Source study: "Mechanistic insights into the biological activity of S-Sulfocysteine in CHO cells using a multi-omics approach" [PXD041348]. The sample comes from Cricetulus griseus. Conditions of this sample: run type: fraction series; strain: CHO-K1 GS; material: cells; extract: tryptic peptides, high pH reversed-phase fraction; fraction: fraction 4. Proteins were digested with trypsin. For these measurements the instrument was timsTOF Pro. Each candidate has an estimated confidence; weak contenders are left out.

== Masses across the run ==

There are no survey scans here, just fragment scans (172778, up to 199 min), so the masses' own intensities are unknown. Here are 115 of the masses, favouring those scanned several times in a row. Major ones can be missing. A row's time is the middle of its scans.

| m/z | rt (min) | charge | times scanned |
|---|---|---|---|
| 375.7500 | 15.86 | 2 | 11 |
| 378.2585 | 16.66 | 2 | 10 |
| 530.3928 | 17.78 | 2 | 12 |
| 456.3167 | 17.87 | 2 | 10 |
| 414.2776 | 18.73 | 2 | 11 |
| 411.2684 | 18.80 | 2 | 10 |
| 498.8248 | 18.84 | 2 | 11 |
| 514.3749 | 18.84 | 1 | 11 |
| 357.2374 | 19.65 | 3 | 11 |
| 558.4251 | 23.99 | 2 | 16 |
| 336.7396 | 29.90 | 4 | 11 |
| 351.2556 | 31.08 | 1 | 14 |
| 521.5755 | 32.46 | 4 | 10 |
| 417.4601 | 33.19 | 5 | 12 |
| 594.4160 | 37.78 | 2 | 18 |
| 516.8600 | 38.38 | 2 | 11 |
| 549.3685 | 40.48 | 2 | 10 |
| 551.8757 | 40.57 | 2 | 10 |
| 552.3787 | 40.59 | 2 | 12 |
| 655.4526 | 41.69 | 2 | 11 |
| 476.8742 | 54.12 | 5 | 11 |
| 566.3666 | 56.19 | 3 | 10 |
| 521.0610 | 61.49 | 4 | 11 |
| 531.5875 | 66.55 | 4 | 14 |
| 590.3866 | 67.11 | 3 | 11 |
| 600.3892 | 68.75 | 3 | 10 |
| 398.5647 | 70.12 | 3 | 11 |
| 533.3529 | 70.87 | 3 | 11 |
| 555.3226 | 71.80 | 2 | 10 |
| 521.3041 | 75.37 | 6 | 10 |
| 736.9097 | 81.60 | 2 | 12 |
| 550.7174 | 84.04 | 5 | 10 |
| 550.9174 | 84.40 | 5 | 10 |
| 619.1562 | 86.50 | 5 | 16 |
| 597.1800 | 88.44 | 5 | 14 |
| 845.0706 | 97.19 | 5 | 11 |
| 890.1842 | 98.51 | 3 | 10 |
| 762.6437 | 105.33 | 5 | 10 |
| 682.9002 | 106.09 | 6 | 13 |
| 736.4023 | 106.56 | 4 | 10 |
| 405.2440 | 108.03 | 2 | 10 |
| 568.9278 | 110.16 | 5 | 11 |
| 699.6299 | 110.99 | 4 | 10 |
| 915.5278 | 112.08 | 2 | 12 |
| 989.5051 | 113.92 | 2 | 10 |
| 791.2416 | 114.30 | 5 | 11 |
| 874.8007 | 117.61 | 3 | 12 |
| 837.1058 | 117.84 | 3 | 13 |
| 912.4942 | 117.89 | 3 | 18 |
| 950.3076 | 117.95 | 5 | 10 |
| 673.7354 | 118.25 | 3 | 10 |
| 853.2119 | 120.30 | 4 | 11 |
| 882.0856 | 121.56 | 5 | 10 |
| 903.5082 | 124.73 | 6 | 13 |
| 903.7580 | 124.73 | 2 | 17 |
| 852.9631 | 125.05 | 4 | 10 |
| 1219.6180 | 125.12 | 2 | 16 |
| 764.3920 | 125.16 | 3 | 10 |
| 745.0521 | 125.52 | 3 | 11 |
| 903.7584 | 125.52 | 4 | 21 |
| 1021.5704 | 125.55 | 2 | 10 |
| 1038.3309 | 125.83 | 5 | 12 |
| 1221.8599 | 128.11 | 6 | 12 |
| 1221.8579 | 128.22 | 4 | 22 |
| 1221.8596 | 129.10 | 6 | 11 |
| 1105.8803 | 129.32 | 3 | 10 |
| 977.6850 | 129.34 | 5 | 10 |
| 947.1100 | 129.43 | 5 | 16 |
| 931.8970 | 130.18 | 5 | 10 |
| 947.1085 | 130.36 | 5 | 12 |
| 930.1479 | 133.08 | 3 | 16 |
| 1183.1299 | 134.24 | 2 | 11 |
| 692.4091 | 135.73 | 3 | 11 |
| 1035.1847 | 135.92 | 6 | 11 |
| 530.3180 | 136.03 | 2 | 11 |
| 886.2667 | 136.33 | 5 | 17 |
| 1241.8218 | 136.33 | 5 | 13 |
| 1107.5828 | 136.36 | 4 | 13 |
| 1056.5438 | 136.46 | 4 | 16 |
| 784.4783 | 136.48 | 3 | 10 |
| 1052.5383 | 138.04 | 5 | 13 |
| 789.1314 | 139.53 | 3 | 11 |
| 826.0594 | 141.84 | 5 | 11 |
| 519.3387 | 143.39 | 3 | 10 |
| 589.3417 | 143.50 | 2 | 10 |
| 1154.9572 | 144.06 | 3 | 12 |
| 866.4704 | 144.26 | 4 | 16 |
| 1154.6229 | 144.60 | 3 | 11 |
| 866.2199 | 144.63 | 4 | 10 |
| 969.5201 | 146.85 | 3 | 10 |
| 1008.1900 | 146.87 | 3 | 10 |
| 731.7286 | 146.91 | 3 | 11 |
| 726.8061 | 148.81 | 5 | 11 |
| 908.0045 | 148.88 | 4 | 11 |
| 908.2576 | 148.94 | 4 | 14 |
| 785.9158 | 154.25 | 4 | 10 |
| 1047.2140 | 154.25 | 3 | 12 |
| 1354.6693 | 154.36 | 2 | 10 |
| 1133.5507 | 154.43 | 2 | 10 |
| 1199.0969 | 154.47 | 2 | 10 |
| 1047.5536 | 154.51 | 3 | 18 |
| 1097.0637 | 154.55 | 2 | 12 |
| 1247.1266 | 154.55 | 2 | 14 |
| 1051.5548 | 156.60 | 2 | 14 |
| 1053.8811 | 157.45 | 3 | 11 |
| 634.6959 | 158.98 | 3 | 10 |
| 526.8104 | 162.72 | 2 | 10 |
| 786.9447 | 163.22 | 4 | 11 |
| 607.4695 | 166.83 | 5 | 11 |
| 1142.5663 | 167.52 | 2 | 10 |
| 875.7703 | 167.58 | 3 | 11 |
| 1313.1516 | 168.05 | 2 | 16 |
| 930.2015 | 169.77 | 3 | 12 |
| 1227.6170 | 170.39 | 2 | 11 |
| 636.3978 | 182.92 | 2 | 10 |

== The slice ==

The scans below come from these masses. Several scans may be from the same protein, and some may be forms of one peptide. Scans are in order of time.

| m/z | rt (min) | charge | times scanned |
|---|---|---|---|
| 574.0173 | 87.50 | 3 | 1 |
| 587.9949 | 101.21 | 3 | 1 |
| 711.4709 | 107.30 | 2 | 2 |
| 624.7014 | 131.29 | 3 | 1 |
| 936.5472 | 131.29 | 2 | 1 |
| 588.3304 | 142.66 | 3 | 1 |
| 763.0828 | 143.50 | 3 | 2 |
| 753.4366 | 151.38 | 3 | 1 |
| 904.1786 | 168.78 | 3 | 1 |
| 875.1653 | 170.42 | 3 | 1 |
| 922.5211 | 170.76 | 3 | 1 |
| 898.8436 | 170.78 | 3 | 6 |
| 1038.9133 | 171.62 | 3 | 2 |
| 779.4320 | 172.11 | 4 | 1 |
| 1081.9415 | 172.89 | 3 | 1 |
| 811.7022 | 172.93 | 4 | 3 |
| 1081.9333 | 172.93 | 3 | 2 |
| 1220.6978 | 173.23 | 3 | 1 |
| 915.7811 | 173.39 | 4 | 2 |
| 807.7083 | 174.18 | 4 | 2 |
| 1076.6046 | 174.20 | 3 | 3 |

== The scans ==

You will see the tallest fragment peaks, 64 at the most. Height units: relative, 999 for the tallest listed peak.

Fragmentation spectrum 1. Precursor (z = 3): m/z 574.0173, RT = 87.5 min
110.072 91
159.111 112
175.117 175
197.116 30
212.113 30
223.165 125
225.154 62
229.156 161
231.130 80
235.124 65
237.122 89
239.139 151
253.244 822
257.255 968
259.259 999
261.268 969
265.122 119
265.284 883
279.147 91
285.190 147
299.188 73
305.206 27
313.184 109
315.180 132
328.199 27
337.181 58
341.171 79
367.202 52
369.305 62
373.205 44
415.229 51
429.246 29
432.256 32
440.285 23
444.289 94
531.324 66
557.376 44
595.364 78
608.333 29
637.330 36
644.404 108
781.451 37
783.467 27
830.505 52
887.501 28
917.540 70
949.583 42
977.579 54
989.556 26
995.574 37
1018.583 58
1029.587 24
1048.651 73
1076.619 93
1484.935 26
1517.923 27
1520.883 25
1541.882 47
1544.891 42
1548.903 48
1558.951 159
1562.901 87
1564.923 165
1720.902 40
Fragment ions: 175.117 = y_1; 328.199 = y_3-NH3; 415.229 = y_4-NH3; 432.256 = y_4; 531.324 = y_5; 557.376 = b_2-NH3; 595.364 = b_8++; 644.404 = y_6; 830.505 = y_8; 917.540 = y_9; 977.579 = b_6; 1018.583 = y_10; 1076.619 = b_7
Best match: (tmtpro)-RLQTSSVLVSGLR, probability 0.90
From: Ubiquitin-like modifier-activating enzyme 1 (Uba1, G3IBG3)

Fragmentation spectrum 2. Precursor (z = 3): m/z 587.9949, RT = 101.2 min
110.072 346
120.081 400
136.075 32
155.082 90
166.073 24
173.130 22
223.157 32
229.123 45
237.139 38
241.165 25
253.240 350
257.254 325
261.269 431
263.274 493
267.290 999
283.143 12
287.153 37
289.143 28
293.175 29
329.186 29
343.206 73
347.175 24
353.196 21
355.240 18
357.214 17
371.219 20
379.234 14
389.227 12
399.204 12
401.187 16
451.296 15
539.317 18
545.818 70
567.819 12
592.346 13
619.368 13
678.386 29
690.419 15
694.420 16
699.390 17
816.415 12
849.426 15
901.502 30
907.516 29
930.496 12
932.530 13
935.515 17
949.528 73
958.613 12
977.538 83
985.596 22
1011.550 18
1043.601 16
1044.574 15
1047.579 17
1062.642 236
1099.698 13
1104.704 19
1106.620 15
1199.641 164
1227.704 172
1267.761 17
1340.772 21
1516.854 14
Fragment ions: 110.072 = H immonium; 120.081 = F immonium; 539.317 = b_2; 545.818 = b_7++; 678.386 = b_3-NH3; 699.390 = b_10++; 977.538 = b_6; 1227.704 = b_8; 1340.772 = b_9
Best match: (tmtpro)-FSRPGQLHIGFQA, probability 0.50
From: Ubiquitin-like modifier-activating enzyme 1 (Uba1, G3IBG3), if the peptide is right

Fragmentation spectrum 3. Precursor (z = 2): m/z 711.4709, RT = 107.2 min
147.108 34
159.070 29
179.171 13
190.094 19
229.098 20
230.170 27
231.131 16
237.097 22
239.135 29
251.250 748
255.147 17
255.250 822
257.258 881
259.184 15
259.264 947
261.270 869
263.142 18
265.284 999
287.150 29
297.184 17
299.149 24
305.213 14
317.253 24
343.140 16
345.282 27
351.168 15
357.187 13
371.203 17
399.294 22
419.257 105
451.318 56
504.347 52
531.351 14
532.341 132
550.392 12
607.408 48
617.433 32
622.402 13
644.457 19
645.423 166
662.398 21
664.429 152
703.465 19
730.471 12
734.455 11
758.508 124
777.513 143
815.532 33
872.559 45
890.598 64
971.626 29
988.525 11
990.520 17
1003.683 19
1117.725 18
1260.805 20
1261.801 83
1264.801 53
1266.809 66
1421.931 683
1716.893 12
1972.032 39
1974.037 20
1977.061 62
Fragment ions: 305.213 = cleaved tag; 419.257 = b_1; 451.318 = y_1; 504.347 = a_2; 532.341 = b_2; 550.392 = y_2; 607.408 = y_3; 617.433 = a_3; 645.423 = b_3; 664.429 = y_4; 758.508 = b_4; 777.513 = y_5; 815.532 = b_5; 872.559 = b_6; 890.598 = y_6; 971.626 = b_7; 1003.683 = y_7; 1421.931 = prec
Best match: (tmtpro)-NIILGGVK(tmtpro), probability 0.90
From: Ubiquitin-like modifier-activating enzyme 1 (Uba1, G3IBG3)

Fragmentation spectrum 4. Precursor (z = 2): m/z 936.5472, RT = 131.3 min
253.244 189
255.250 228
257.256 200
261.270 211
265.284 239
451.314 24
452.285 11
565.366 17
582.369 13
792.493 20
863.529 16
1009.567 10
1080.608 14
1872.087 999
Fragment ions: 451.314 = y_1; 452.285 = b_1; 565.366 = b_2; 582.369 = y_2; 792.493 = b_5; 863.529 = b_6; 1009.567 = y_6; 1080.608 = y_7; 1872.087 = prec
Best match: (tmtpro)-FIGGLAAQEVMK(tmtpro), probability 0.90
From: Ubiquitin-like modifier-activating enzyme 1 (Uba1, G3IBG3)

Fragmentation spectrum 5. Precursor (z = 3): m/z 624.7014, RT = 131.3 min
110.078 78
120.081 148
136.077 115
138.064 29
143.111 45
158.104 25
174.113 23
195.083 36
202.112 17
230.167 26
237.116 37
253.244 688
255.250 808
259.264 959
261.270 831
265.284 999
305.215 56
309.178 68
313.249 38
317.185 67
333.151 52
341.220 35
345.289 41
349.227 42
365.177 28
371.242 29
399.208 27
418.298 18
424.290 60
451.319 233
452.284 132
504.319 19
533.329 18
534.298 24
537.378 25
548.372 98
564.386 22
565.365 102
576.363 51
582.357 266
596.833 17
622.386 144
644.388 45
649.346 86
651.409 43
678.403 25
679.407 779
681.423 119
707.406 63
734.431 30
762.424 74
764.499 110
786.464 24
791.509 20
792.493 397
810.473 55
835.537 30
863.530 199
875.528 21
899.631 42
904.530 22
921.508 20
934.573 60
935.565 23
Same neutral mass as scan 4, at another charge and at about the same time. The peaks in common include that scan's b_1, b_2, b_5, b_6, y_1 and y_2.
Fragment ions: 120.081 = F immonium; 305.215 = cleaved tag; 341.220 = y_3++; 424.290 = a_1; 451.319 = y_1; 452.284 = b_1; 537.378 = a_2; 565.365 = b_2; 582.357 = y_2; 622.386 = b_3; 651.409 = a_4; 679.407 = b_4; 681.423 = y_3; 764.499 = a_5; 792.493 = b_5; 810.473 = y_4; 835.537 = a_6; 863.530 = b_6; 921.508 = y_5-NH3; 934.573 = b_7
Best match: (tmtpro)-FIGGLAAQEVMK(tmtpro), probability 0.99
From: Ubiquitin-like modifier-activating enzyme 1 (Uba1, G3IBG3)

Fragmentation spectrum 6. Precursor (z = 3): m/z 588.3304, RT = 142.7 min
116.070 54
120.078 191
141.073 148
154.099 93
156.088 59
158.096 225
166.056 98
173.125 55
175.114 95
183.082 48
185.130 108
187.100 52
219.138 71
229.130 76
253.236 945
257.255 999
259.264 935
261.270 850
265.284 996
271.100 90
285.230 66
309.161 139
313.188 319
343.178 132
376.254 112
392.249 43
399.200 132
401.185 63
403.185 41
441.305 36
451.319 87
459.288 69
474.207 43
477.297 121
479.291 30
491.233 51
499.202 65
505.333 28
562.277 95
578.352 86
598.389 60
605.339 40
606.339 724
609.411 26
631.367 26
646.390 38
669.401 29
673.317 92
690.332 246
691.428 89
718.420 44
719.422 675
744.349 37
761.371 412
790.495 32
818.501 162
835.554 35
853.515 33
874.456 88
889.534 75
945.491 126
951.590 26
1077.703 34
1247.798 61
Fragment ions: 229.130 = y_2-NH3; 313.188 = internal-LAQ; 343.178 = y_3-NH3; 376.254 = b_1; 459.288 = b_2-H2O; 474.207 = y_4-NH3; 477.297 = b_2; 491.233 = y_4; 562.277 = y_5; 578.352 = a_3; 606.339 = b_3; 673.317 = y_6-NH3; 690.332 = y_6; 691.428 = a_4; 719.422 = b_4; 744.349 = y_7-NH3; 761.371 = y_7; 790.495 = a_5; 818.501 = b_5; 874.456 = y_8; 889.534 = b_6; 945.491 = y_9
Best match: (tmtpro)-ATELVALAQAMNAR, probability 0.99
From: Ubiquitin-like modifier-activating enzyme 1 (Uba1, G3IBG3)

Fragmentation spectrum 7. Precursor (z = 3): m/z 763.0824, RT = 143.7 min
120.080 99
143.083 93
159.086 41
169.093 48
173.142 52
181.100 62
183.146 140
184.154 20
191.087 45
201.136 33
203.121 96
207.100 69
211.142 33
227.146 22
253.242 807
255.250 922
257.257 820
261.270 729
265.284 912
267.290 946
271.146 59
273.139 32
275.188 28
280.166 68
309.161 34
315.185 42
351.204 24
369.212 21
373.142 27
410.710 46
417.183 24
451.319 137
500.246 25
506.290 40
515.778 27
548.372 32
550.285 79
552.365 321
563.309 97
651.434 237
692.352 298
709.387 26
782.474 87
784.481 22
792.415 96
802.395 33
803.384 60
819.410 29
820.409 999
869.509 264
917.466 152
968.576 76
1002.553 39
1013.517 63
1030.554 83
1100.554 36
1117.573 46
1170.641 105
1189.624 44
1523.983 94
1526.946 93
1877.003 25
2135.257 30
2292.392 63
Fragment ions: 369.212 = internal-PLSA; 451.319 = y_1; 506.290 = b_2; 552.365 = y_2; 563.309 = b_3; 651.434 = y_3; 692.352 = b_4; 782.474 = y_4; 792.415 = a_5; 802.395 = b_5-H2O; 803.384 = b_5-NH3; 820.409 = b_5; 869.509 = y_5; 917.466 = b_6; 968.576 = y_6; 1002.553 = a_7; 1013.517 = b_7-NH3; 1030.554 = b_7; 1100.554 = b_8-NH3; 1117.573 = b_8; 1170.641 = y_8
Best match: (tmtpro)-SNGEQPLSAMVSMVTK(tmtpro), probability 0.99
From: Ubiquitin-like modifier-activating enzyme 1 (Uba1, G3IBG3)

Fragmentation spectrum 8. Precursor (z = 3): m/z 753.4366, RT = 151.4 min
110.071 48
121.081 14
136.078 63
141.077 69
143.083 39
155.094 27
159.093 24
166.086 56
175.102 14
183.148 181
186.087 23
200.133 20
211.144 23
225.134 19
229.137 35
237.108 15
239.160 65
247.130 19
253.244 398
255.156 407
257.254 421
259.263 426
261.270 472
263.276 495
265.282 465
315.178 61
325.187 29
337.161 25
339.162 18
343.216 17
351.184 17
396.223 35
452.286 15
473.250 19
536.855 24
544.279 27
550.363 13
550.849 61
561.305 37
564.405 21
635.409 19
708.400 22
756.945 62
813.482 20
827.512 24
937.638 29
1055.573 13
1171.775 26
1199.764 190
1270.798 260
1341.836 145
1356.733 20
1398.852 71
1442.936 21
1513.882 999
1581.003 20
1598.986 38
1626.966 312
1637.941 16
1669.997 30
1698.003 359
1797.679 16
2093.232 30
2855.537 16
Fragment ions: 136.078 = Y immonium; 166.086 = y_1; 325.187 = internal-PIN; 396.223 = internal-APIN; 544.279 = y_5-NH3; 550.849 = b_4++; 561.305 = y_5; 937.638 = b_3; 1199.764 = b_5; 1270.798 = b_6; 1341.836 = b_7; 1398.852 = b_8; 1513.882 = b_9; 1626.966 = b_10; 1698.003 = b_11; 2093.232 = b_15
Best match: (tmtpro)-K(tmtpro)LSYVAAGDLAPINAF, probability 0.99
From: Ubiquitin-like modifier-activating enzyme 1 (Uba1, G3IBG3)

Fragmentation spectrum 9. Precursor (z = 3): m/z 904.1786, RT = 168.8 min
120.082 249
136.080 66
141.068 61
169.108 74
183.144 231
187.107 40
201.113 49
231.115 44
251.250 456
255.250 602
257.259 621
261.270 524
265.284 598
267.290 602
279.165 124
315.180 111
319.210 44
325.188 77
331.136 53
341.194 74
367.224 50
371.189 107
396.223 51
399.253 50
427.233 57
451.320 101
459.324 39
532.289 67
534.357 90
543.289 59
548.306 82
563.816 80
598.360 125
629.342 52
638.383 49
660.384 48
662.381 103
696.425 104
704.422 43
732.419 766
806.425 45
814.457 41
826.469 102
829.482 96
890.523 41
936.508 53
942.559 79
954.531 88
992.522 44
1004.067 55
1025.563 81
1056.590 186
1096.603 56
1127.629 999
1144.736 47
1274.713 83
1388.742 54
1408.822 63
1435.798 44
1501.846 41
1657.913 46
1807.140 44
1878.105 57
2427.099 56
Fragment ions: 120.082 = F immonium; 325.188 = internal-PIN; 396.223 = internal-APIN; 451.320 = y_1; 534.357 = y_2-CH4SO; 548.306 = b_3; 598.360 = y_2; 732.419 = b_5; 826.469 = y_4; 829.482 = b_6; 936.508 = y_5-H2O; 942.559 = b_7; 954.531 = y_5; 1025.563 = y_6; 1056.590 = b_8; 1096.603 = y_7; 1127.629 = b_9; 1274.713 = b_10; 1501.846 = b_13
Best match: (tmtpro)-AGDLAPINAFIGGLAAQEVM(ox)K(tmtpro), probability 0.99
From: Ubiquitin-like modifier-activating enzyme 1 (Uba1, G3IBG3)

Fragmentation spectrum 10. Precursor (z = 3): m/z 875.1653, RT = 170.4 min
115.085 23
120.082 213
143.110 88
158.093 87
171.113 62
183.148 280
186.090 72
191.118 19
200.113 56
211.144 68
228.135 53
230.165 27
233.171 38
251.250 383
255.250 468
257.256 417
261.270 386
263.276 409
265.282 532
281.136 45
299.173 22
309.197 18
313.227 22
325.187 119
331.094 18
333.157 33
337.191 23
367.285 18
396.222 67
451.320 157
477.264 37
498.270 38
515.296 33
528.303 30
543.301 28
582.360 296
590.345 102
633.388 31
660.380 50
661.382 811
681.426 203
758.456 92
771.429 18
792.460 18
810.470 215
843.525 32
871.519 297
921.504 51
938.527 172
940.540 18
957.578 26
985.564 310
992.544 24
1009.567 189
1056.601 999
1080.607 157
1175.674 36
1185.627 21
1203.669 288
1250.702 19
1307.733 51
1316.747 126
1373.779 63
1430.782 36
Relative to scan 5, the neutral mass is about 751.39 Da heavier. Recurring here: that scan's y_1, y_2, y_3 and y_4. Moved by the same mass: that scan's b_1 to 1203.669 (b_9 here), b_2 to 1316.747 (b_10 here), b_3 to 1373.779 (b_11 here), b_4 to 1430.782 (b_12 here).
Fragment ions: 120.082 = F immonium; 171.113 = internal-IG; 183.148 = internal-PI-CO; 211.144 = internal-PI; 228.135 = internal-IN; 299.173 = internal-INA; 325.187 = internal-PIN; 333.157 = internal-NAF; 396.222 = internal-APIN; 451.320 = y_1; 477.264 = b_2; 582.360 = y_2; 590.345 = b_3; 633.388 = a_4; 661.382 = b_4; 681.426 = y_3; 792.460 = y_4-H2O; 810.470 = y_4; 843.525 = a_6; 871.519 = b_6; 921.504 = y_5-NH3; 938.527 = y_5; 985.564 = b_7; 992.544 = y_6-NH3; 1009.567 = y_6; 1056.601 = b_8; 1080.607 = y_7; 1175.674 = y_8-H2O; 1203.669 = b_9; 1250.702 = y_9; 1307.733 = y_10; 1316.747 = b_10; 1373.779 = b_11; 1430.782 = b_12
Best match: (tmtpro)-GDLAPINAFIGGLAAQEVMK(tmtpro), probability 0.99
From: Ubiquitin-like modifier-activating enzyme 1 (Uba1, G3IBG3)

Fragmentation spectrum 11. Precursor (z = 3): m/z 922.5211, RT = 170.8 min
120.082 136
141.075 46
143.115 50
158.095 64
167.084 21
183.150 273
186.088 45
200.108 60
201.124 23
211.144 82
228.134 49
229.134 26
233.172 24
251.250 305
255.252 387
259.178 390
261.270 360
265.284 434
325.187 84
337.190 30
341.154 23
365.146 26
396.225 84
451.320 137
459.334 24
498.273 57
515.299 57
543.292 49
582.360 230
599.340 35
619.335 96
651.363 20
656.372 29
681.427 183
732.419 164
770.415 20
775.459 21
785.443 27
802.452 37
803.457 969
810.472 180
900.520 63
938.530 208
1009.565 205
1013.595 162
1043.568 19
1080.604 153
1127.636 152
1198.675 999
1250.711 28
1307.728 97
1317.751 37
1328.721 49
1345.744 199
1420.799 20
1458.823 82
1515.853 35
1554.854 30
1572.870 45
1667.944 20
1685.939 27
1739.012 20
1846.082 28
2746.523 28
Relative to scan 10, the neutral mass is about 142.07 Da heavier. The peaks in common include that scan's y_2, y_3, y_4, y_5, y_6, y_7, y_9 and y_10. Shifted by that mass: scan 10's b_2 to 619.335 (b_4 here), b_3 to 732.419 (b_5 here), b_4 to 803.457 (b_6 here), b_6 to 1013.595 (b_8 here), b_7 to 1127.636 (b_9 here).
Fragment ions: 120.082 = F immonium; 183.150 = internal-PI-CO; 186.088 = internal-NA; 211.144 = internal-PI; 228.134 = internal-IN; 325.187 = internal-PIN; 396.225 = internal-APIN; 451.320 = y_1; 543.292 = internal-PINAF; 582.360 = y_2; 619.335 = b_4; 656.372 = internal-PINAFI; 681.427 = y_3; 732.419 = b_5; 775.459 = a_6; 785.443 = b_6-H2O; 803.457 = b_6; 810.472 = y_4; 938.530 = y_5; 1009.565 = y_6; 1013.595 = b_8; 1080.604 = y_7; 1127.636 = b_9; 1198.675 = b_10; 1250.711 = y_9; 1307.728 = y_10; 1317.751 = a_11; 1328.721 = b_11-NH3; 1345.744 = b_11; 1458.823 = b_12; 1515.853 = b_13; 1554.854 = b_14-H2O; 1572.870 = b_14; 1667.944 = b_15-H2O; 1685.939 = b_15
Best match: (tmtpro)-AAGDLAPINAFIGGLAAQEVMK(tmtpro), probability 0.99
From: Ubiquitin-like modifier-activating enzyme 1 (Uba1, G3IBG3)

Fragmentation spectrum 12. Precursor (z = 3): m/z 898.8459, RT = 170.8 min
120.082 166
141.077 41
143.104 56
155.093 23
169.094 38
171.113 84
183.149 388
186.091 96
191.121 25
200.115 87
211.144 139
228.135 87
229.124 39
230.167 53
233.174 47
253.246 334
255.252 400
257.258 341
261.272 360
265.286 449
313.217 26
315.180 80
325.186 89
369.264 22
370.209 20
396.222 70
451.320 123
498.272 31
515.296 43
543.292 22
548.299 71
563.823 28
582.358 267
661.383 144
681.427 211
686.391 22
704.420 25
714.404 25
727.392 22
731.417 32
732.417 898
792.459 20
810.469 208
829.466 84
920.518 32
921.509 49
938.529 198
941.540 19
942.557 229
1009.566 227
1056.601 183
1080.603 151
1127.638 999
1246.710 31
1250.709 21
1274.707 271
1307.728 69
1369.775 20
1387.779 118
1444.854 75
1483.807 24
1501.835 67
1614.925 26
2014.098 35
Compared with scan 9, the neutral mass is about 16.00 Da lighter. The peaks in common include that scan's b_5, b_6, b_7, b_8, b_9, b_10, b_13 and y_1. Moved by the same mass: scan 9's y_2 to 582.358, y_4 to 810.469, y_5 to 938.529, y_6 to 1009.566, y_7 to 1080.603.
Fragment ions: 120.082 = F immonium; 171.113 = internal-IG; 183.149 = internal-PI-CO; 211.144 = internal-PI; 228.135 = internal-IN; 325.186 = internal-PIN; 396.222 = internal-APIN; 451.320 = y_1; 543.292 = internal-PINAF; 548.299 = b_3; 582.358 = y_2; 661.383 = b_4; 681.427 = y_3; 714.404 = b_5-H2O; 732.417 = b_5; 792.459 = y_4-H2O; 810.469 = y_4; 829.466 = b_6; 920.518 = y_5-H2O; 921.509 = y_5-NH3; 938.529 = y_5; 942.557 = b_7; 1009.566 = y_6; 1056.601 = b_8; 1080.603 = y_7; 1127.638 = b_9; 1246.710 = a_10; 1250.709 = y_9; 1274.707 = b_10; 1307.728 = y_10; 1369.775 = b_11-H2O; 1387.779 = b_11; 1501.835 = b_13; 1614.925 = b_14; 2014.098 = b_18
Best match: (tmtpro)-AGDLAPINAFIGGLAAQEVMK(tmtpro), probability 0.99
From: Ubiquitin-like modifier-activating enzyme 1 (Uba1, G3IBG3)

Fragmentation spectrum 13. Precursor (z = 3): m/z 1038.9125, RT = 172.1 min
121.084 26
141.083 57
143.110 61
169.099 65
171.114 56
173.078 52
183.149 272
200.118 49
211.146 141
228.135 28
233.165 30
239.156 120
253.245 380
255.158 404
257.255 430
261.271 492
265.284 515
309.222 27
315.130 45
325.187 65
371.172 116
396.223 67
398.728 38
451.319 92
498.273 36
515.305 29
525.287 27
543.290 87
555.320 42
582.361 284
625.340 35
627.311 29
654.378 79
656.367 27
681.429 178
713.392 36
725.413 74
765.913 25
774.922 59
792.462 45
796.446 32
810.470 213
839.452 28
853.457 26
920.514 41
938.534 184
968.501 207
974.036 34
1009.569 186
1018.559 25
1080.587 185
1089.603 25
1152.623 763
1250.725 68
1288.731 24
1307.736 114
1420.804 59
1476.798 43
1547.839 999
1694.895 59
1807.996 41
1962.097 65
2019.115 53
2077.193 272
Relative to scan 11, the neutral mass is about 349.17 Da heavier. Shared peaks include that scan's y_2, y_3, y_4, y_5, y_6, y_7, y_9 and y_10. Moved by the same mass: scan 11's b_4 to 968.501 (b_7 here), b_6 to 1152.623 (b_9 here), b_9 to 1476.798 (b_12 here), b_10 to 1547.839 (b_13 here), b_11 to 1694.895 (b_14 here).
Fragment ions: 169.099 = internal-AP; 171.114 = internal-VA; 183.149 = internal-PI-CO; 211.146 = internal-PI; 228.135 = internal-IN; 315.130 = internal-AAGD; 325.187 = internal-PIN; 396.223 = internal-APIN; 451.319 = y_1; 543.290 = internal-PINAF; 555.320 = b_2; 582.361 = y_2; 654.378 = b_3; 681.429 = y_3; 725.413 = b_4; 792.462 = y_4-H2O; 796.446 = b_5; 810.470 = y_4; 920.514 = y_5-H2O; 938.534 = y_5; 968.501 = b_7; 1009.569 = y_6; 1080.587 = y_7; 1152.623 = b_9; 1250.725 = y_9; 1307.736 = y_10; 1420.804 = y_11; 1476.798 = b_12; 1547.839 = b_13; 1694.895 = b_14; 1807.996 = b_15
Best match: (tmtpro)-SYVAAGDLAPINAFIGGLAAQEVMK(tmtpro), probability 0.99
From: Ubiquitin-like modifier-activating enzyme 1 (Uba1, G3IBG3)

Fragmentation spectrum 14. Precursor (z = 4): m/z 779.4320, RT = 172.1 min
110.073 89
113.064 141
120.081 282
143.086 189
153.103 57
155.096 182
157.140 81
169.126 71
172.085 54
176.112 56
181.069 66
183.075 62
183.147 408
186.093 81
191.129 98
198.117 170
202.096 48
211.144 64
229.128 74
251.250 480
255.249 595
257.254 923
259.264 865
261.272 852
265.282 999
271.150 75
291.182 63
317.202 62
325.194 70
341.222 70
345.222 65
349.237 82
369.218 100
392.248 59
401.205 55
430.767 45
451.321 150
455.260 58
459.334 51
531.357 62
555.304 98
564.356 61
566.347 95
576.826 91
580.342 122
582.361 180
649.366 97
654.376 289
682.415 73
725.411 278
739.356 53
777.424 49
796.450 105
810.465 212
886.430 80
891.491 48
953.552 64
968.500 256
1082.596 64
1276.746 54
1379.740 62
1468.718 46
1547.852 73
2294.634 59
The same neutral mass as scan 13, in a different charge state and at about the same time. The peaks in common include that scan's b_3, b_4, b_5, b_7, b_13, y_1, y_2 and y_4.
Fragment ions: 120.081 = F immonium; 341.222 = y_3++; 392.248 = b_1; 451.321 = y_1; 555.304 = b_2; 582.361 = y_2; 654.376 = b_3; 725.411 = b_4; 796.450 = b_5; 810.465 = y_4; 968.500 = b_7; 1547.852 = b_13
Best match: (tmtpro)-SYVAAGDLAPINAFIGGLAAQEVMK(tmtpro), probability 0.90
From: Ubiquitin-like modifier-activating enzyme 1 (Uba1, G3IBG3)

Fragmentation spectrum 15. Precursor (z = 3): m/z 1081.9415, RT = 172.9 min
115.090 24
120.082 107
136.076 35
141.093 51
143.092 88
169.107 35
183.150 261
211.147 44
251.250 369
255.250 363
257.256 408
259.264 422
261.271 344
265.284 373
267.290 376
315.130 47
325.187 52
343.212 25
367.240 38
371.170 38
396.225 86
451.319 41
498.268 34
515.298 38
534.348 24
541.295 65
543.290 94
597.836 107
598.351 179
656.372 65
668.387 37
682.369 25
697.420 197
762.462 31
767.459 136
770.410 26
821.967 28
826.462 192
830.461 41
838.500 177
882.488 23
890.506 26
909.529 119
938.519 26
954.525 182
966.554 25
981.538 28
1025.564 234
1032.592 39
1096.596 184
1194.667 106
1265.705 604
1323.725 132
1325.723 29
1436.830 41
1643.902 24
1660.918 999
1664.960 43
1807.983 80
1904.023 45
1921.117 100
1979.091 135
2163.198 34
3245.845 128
Compared with scan 9, this peptide measures about 533.29 Da heavier. Shared peaks include that scan's y_1, y_2, y_4, y_5, y_6 and y_7. Moved by the same mass: scan 9's b_5 to 1265.705 (b_10 here), b_9 to 1660.918 (b_14 here), b_10 to 1807.983 (b_15 here).
Fragment ions: 120.082 = F immonium; 136.076 = Y immonium; 315.130 = internal-AAGD; 325.187 = internal-PIN; 396.225 = internal-APIN; 451.319 = y_1; 543.290 = internal-PINAF; 598.351 = y_2; 656.372 = internal-PINAFI; 668.387 = b_3; 697.420 = y_3; 762.462 = y_4-CH4SO; 767.459 = b_4; 826.462 = y_4; 838.500 = b_5; 909.529 = b_6; 954.525 = y_5; 966.554 = b_7; 981.538 = y_16-NH3++; 1025.564 = y_6; 1032.592 = y_7-CH4SO; 1096.596 = y_7; 1194.667 = b_9; 1265.705 = b_10; 1323.725 = y_10; 1643.902 = b_14-NH3; 1660.918 = b_14; 1807.983 = b_15; 1904.023 = b_16-NH3; 1979.091 = y_16; 2163.198 = y_18
Best match: (tmtpro)-LSYVAAGDLAPINAFIGGLAAQEVM(ox)K(tmtpro), probability 0.99
From: Ubiquitin-like modifier-activating enzyme 1 (Uba1, G3IBG3)

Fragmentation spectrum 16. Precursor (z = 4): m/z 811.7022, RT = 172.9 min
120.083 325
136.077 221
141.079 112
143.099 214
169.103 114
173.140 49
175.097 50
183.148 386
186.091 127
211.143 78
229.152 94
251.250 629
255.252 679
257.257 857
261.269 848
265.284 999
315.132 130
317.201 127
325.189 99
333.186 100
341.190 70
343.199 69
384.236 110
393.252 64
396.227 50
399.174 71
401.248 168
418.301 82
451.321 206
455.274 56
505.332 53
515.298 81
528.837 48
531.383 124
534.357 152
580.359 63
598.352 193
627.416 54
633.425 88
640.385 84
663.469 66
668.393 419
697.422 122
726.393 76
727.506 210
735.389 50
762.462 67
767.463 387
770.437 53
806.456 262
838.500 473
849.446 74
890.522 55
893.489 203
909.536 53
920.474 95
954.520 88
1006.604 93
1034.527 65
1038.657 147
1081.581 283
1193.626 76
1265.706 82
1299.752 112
The same neutral mass as scan 15, at another charge and at about the same time. Shared peaks include that scan's b_4, b_5, b_6, b_10, y_1, y_2, y_3 and y_5.
Fragment ions: 120.083 = F immonium; 136.077 = Y immonium; 315.132 = internal-AAGD; 325.189 = internal-PIN; 396.227 = internal-APIN; 418.301 = b_1; 451.321 = y_1; 505.332 = b_2; 534.357 = y_2-CH4SO; 598.352 = y_2; 633.425 = y_3-CH4SO; 668.393 = b_3; 697.422 = y_3; 767.463 = b_4; 838.500 = b_5; 890.522 = y_5-CH4SO; 909.536 = b_6; 954.520 = y_5; 1081.581 = b_8; 1265.706 = b_10
Best match: (tmtpro)-LSYVAAGDLAPINAFIGGLAAQEVM(ox)K(tmtpro), probability 0.90
From: Ubiquitin-like modifier-activating enzyme 1 (Uba1, G3IBG3)

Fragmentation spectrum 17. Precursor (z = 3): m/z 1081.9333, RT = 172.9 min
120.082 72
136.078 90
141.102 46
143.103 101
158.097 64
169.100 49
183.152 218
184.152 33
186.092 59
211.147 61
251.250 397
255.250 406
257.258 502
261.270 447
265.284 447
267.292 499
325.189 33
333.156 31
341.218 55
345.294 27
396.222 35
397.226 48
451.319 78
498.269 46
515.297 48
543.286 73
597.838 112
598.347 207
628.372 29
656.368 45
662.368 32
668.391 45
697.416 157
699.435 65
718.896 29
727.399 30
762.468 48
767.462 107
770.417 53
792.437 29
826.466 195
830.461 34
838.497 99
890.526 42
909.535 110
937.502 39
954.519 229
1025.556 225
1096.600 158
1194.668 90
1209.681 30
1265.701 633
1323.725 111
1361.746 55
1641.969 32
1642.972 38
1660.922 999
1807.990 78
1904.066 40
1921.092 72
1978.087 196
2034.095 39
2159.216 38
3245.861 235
Same neutral mass as scan 16, at another charge and at about the same time. The peaks in common include scan 16's b_4, b_5, b_6, b_10, y_1, y_2, y_3 and y_5.
Fragment ions: 120.082 = F immonium; 136.078 = Y immonium; 325.189 = internal-PIN; 333.156 = internal-NAF; 341.218 = internal-IGGL; 396.222 = internal-APIN; 451.319 = y_1; 598.347 = y_2; 662.368 = y_10++; 668.391 = b_3; 697.416 = y_3; 762.468 = y_4-CH4SO; 767.462 = b_4; 792.437 = y_12++; 826.466 = y_4; 838.497 = b_5; 890.526 = y_5-CH4SO; 909.535 = b_6; 937.502 = y_5-NH3; 954.519 = y_5; 1025.556 = y_6; 1096.600 = y_7; 1194.668 = b_9; 1209.681 = y_8; 1265.701 = b_10; 1323.725 = y_10; 1660.922 = b_14; 1807.990 = b_15; 1904.066 = b_16-NH3; 1921.092 = b_16; 1978.087 = b_17
Best match: (tmtpro)-LSYVAAGDLAPINAFIGGLAAQEVM(ox)K(tmtpro), probability 0.99
From: Ubiquitin-like modifier-activating enzyme 1 (Uba1, G3IBG3)

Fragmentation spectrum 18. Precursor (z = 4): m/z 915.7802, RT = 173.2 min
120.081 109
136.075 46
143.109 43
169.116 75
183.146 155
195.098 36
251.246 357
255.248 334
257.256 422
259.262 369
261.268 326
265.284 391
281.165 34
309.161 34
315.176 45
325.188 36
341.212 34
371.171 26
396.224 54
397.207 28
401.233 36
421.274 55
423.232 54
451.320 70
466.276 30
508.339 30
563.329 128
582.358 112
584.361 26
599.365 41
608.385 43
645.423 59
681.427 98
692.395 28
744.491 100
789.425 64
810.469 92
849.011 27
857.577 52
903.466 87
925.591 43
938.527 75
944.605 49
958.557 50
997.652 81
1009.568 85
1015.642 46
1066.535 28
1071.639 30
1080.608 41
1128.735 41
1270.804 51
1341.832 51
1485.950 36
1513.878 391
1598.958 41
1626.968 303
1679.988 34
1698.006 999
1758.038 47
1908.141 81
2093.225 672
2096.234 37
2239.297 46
Compared with scan 13, the neutral mass is about 545.38 Da heavier. Recurring here: scan 13's y_1, y_2, y_3, y_4, y_5, y_6 and y_7. Moved by the same mass: that scan's b_4 to 1270.804 (b_6 here), b_5 to 1341.832 (b_7 here), b_7 to 1513.878 (b_9 here), b_9 to 1698.006 (b_11 here), b_13 to 2093.225 (b_15 here).
Fragment ions: 120.081 = F immonium; 136.075 = Y immonium; 325.188 = internal-PIN; 341.212 = y_3++; 396.224 = internal-APIN; 397.207 = internal-DLAP; 451.320 = y_1; 582.358 = y_2; 681.427 = y_3; 810.469 = y_4; 938.527 = y_5; 1009.568 = y_6; 1080.608 = y_7; 1270.804 = b_6; 1341.832 = b_7; 1513.878 = b_9; 1626.968 = b_10; 1679.988 = b_11-H2O; 1698.006 = b_11; 1908.141 = b_13; 2093.225 = b_15
Best match: (tmtpro)-K(tmtpro)LSYVAAGDLAPINAFIGGLAAQEVMK(tmtpro), probability 0.99
From: Ubiquitin-like modifier-activating enzyme 1 (Uba1, G3IBG3)

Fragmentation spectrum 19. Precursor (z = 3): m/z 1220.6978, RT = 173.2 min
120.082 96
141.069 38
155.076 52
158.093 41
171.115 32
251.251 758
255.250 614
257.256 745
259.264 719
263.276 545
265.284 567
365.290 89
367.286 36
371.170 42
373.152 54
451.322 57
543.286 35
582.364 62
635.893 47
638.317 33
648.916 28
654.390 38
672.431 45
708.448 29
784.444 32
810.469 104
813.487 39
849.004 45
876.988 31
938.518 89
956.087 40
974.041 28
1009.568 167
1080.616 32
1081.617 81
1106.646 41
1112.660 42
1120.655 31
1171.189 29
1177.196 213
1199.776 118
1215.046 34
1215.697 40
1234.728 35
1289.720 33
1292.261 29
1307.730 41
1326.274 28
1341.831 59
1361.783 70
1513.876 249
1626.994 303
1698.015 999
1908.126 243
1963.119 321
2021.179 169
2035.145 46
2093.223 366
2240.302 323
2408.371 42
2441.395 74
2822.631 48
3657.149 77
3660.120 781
The same neutral mass as scan 18, at another charge and at about the same time. Shared peaks include that scan's b_13, b_15, y_1, y_2, y_4, y_5, y_6 and y_7.
Fragment ions: 120.082 = F immonium; 451.322 = y_1; 582.364 = y_2; 635.893 = b_6++; 784.444 = y_12++; 810.469 = y_4; 876.988 = y_14++; 938.518 = y_5; 1009.568 = y_6; 1080.616 = y_7; 1120.655 = b_16++; 1177.196 = b_17++; 1199.776 = b_5; 1215.046 = prec-NH3+++; 1289.720 = y_10-H2O; 1307.730 = y_10; 1326.274 = b_21++; 1341.831 = b_7; 1361.783 = b_22++; 1513.876 = b_9; 1626.994 = b_10; 1698.015 = b_11; 1908.126 = b_13; 1963.119 = y_16; 2093.223 = b_15; 2240.302 = b_16; 3660.120 = prec
Best match: (tmtpro)-K(tmtpro)LSYVAAGDLAPINAFIGGLAAQEVMK(tmtpro), probability 0.99
From: Ubiquitin-like modifier-activating enzyme 1 (Uba1, G3IBG3)

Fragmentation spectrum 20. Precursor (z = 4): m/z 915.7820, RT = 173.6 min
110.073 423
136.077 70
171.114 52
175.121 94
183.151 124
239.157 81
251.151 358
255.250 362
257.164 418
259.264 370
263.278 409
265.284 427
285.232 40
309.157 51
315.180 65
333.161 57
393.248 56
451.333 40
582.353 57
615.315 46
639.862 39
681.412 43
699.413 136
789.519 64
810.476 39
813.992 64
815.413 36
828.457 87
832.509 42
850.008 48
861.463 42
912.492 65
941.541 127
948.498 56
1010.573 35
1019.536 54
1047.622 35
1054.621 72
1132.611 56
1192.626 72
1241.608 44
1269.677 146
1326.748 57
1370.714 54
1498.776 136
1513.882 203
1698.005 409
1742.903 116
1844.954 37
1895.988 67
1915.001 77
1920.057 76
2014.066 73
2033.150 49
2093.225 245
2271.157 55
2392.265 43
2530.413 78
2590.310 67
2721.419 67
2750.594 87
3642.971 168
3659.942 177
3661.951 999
The same precursor as scan 18 and at about the same time. Recurring here: that scan's b_9, b_11, b_15, y_2 and y_4.
Fragment ions: 136.077 = Y immonium; 582.353 = y_2; 810.476 = y_4; 813.992 = b_10++; 1513.882 = b_9; 1698.005 = b_11; 2093.225 = b_15
Best match: (tmtpro)-K(tmtpro)LSYVAAGDLAPINAFIGGLAAQEVMK(tmtpro), probability 0.60
From: Ubiquitin-like modifier-activating enzyme 1 (Uba1, G3IBG3), if the peptide is right

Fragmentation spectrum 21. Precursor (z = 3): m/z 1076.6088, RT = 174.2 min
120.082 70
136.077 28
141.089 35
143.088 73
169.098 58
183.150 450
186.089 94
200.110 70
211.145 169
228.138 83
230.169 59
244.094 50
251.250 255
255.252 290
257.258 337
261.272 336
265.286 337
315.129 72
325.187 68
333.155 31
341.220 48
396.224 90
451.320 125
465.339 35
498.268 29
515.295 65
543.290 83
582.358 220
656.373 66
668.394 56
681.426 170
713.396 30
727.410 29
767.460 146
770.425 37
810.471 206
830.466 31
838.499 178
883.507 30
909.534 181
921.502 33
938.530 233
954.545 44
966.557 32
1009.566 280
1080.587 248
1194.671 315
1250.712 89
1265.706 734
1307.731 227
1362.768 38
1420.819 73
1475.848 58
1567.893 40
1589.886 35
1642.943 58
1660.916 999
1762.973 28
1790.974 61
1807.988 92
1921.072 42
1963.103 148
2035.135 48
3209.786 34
Compared with scan 17, this peptide measures about 15.97 Da lighter. Recurring here: scan 17's b_5, b_6, b_9, b_10, b_14, b_15, b_16 and y_1. Moved by the same mass: scan 17's y_3 to 681.426, y_5 to 938.530, y_6 to 1009.566, y_10 to 1307.731.
Fragment ions: 120.082 = F immonium; 136.077 = Y immonium; 169.098 = internal-AP; 183.150 = internal-PI-CO; 186.089 = internal-NA; 211.145 = internal-PI; 244.094 = internal-AGD; 315.129 = internal-AAGD; 325.187 = internal-PIN; 333.155 = internal-NAF; 341.220 = y_3++; 396.224 = internal-APIN; 451.320 = y_1; 543.290 = internal-PINAF; 582.358 = y_2; 656.373 = internal-PINAFI; 668.394 = b_3; 681.426 = y_3; 767.460 = b_4; 810.471 = y_4; 838.499 = b_5; 909.534 = b_6; 921.502 = y_5-NH3; 938.530 = y_5; 966.557 = b_7; 1009.566 = y_6; 1194.671 = b_9; 1250.712 = y_9; 1265.706 = b_10; 1307.731 = y_10; 1362.768 = b_11; 1420.819 = y_11; 1475.848 = b_12; 1567.893 = y_12; 1589.886 = b_13; 1660.916 = b_14; 1790.974 = b_15-NH3; 1807.988 = b_15; 1921.072 = b_16; 1963.103 = y_16; 2035.135 = b_18
Best match: (tmtpro)-LSYVAAGDLAPINAFIGGLAAQEVMK(tmtpro), probability 0.99
From: Ubiquitin-like modifier-activating enzyme 1 (Uba1, G3IBG3)

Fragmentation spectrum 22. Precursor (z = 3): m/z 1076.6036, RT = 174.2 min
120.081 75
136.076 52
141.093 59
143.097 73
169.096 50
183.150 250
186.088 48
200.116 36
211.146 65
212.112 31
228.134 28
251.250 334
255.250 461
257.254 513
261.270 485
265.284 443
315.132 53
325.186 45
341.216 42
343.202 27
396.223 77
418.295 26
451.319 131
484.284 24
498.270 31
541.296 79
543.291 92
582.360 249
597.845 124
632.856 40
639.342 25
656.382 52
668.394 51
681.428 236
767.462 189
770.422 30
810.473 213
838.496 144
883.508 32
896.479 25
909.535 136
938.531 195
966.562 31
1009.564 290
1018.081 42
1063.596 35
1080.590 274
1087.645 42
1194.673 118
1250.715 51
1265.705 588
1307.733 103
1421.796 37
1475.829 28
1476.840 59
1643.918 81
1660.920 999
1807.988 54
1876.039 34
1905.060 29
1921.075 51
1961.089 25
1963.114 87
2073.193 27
The same precursor as scan 21 and at about the same time. Shared peaks include scan 21's y_3, y_3++, y_4, y_5, y_6, y_9, y_10 and y_16.
Fragment ions: 120.081 = F immonium; 136.076 = Y immonium; 169.096 = internal-AP; 183.150 = internal-PI-CO; 186.088 = internal-NA; 211.146 = internal-PI; 228.134 = internal-IN; 315.132 = internal-AAGD; 325.186 = internal-PIN; 341.216 = y_3++; 396.223 = internal-APIN; 418.295 = b_1; 451.319 = y_1; 543.291 = internal-PINAF; 582.360 = y_2; 668.394 = b_3; 681.428 = y_3; 767.462 = b_4; 810.473 = y_4; 838.496 = b_5; 909.535 = b_6; 938.531 = y_5; 966.562 = b_7; 1009.564 = y_6; 1080.590 = y_7; 1194.673 = b_9; 1250.715 = y_9; 1265.705 = b_10; 1307.733 = y_10; 1475.829 = b_12; 1643.918 = b_14-NH3; 1660.920 = b_14; 1807.988 = b_15; 1921.075 = b_16; 1961.089 = b_17-NH3; 1963.114 = y_16
Best match: (tmtpro)-LSYVAAGDLAPINAFIGGLAAQEVMK(tmtpro), probability 0.99
From: Ubiquitin-like modifier-activating enzyme 1 (Uba1, G3IBG3)

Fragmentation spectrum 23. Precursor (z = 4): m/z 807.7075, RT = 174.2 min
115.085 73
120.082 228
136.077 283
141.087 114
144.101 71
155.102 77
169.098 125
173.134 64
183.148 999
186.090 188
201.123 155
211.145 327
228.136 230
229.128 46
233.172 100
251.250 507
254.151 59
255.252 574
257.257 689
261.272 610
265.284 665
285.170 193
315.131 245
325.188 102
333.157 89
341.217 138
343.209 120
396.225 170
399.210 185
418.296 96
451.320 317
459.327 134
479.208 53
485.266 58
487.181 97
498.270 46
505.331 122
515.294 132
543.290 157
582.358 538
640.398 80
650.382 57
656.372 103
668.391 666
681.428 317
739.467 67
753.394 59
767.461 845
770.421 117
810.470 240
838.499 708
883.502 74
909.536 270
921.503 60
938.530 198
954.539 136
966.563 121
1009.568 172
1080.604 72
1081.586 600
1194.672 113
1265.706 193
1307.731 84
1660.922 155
Same neutral mass as scan 21, in a different charge state and at about the same time. Recurring here: that scan's y_1, y_2, y_3, y_3++, y_4, y_5, y_6 and y_10.
Fragment ions: 120.082 = F immonium; 136.077 = Y immonium; 169.098 = internal-AP; 183.148 = internal-PI-CO; 211.145 = internal-PI; 228.136 = internal-IN; 315.131 = internal-AAGD; 325.188 = internal-PIN; 333.157 = internal-NAF; 341.217 = y_3++; 396.225 = internal-APIN; 418.296 = b_1; 451.320 = y_1; 505.331 = b_2; 543.290 = internal-PINAF; 582.358 = y_2; 640.398 = a_3; 650.382 = b_3-H2O; 656.372 = internal-PINAFI; 668.391 = b_3; 681.428 = y_3; 739.467 = a_4; 767.461 = b_4; 810.470 = y_4; 838.499 = b_5; 909.536 = b_6; 921.503 = y_5-NH3; 938.530 = y_5; 966.563 = b_7; 1009.568 = y_6; 1080.604 = y_7; 1081.586 = b_8; 1194.672 = b_9; 1265.706 = b_10; 1307.731 = y_10; 1660.922 = b_14
Best match: (tmtpro)-LSYVAAGDLAPINAFIGGLAAQEVMK(tmtpro), probability 0.99
From: Ubiquitin-like modifier-activating enzyme 1 (Uba1, G3IBG3)

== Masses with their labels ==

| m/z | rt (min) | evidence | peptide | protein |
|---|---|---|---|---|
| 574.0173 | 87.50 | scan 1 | (tmtpro)-RLQTSSVLVSGLR | Uba1 |
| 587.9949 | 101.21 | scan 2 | (tmtpro)-FSRPGQLHIGFQA (uncertain) | Uba1, if the peptide is right |
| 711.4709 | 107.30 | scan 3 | (tmtpro)-NIILGGVK(tmtpro) | Uba1 |
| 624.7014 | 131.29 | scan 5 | (tmtpro)-FIGGLAAQEVMK(tmtpro) | Uba1 |
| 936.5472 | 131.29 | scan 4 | (tmtpro)-FIGGLAAQEVMK(tmtpro) | Uba1 |
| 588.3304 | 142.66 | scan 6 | (tmtpro)-ATELVALAQAMNAR | Uba1 |
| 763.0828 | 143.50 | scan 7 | (tmtpro)-SNGEQPLSAMVSMVTK(tmtpro) | Uba1 |
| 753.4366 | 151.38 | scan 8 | (tmtpro)-K(tmtpro)LSYVAAGDLAPINAF | Uba1 |
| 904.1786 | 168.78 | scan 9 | (tmtpro)-AGDLAPINAFIGGLAAQEVM(ox)K(tmtpro) | Uba1 |
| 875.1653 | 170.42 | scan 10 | (tmtpro)-GDLAPINAFIGGLAAQEVMK(tmtpro) | Uba1 |
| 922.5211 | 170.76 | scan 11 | (tmtpro)-AAGDLAPINAFIGGLAAQEVMK(tmtpro) | Uba1 |
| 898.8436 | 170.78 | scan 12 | (tmtpro)-AGDLAPINAFIGGLAAQEVMK(tmtpro) | Uba1 |
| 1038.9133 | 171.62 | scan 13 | (tmtpro)-SYVAAGDLAPINAFIGGLAAQEVMK(tmtpro) | Uba1 |
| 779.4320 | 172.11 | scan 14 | (tmtpro)-SYVAAGDLAPINAFIGGLAAQEVMK(tmtpro) | Uba1 |
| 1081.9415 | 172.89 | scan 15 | (tmtpro)-LSYVAAGDLAPINAFIGGLAAQEVM(ox)K(tmtpro) | Uba1 |
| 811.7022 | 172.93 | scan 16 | (tmtpro)-LSYVAAGDLAPINAFIGGLAAQEVM(ox)K(tmtpro) | Uba1 |
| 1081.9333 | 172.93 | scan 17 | (tmtpro)-LSYVAAGDLAPINAFIGGLAAQEVM(ox)K(tmtpro) | Uba1 |
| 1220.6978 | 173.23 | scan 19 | (tmtpro)-K(tmtpro)LSYVAAGDLAPINAFIGGLAAQEVMK(tmtpro) | Uba1 |
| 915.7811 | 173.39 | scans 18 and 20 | (tmtpro)-K(tmtpro)LSYVAAGDLAPINAFIGGLAAQEVMK(tmtpro) | Uba1 |
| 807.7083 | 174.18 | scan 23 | (tmtpro)-LSYVAAGDLAPINAFIGGLAAQEVMK(tmtpro) | Uba1 |
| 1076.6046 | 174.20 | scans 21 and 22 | (tmtpro)-LSYVAAGDLAPINAFIGGLAAQEVMK(tmtpro) | Uba1 |

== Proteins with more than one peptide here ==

- Scans 1, 3, 4, 5, 6, 7, 8, 9, 10, 11, 12, 13, 14, 15, 16, 17, 18, 19, 21, 22 and 23: 12 peptides of Ubiquitin-like modifier-activating enzyme 1 (Uba1, G3IBG3). These scans cover residues 69-81, 90-97, 211-226, 355-368 and 385-411 of its 1058 residues. Scans 2 and 20 may belong here too.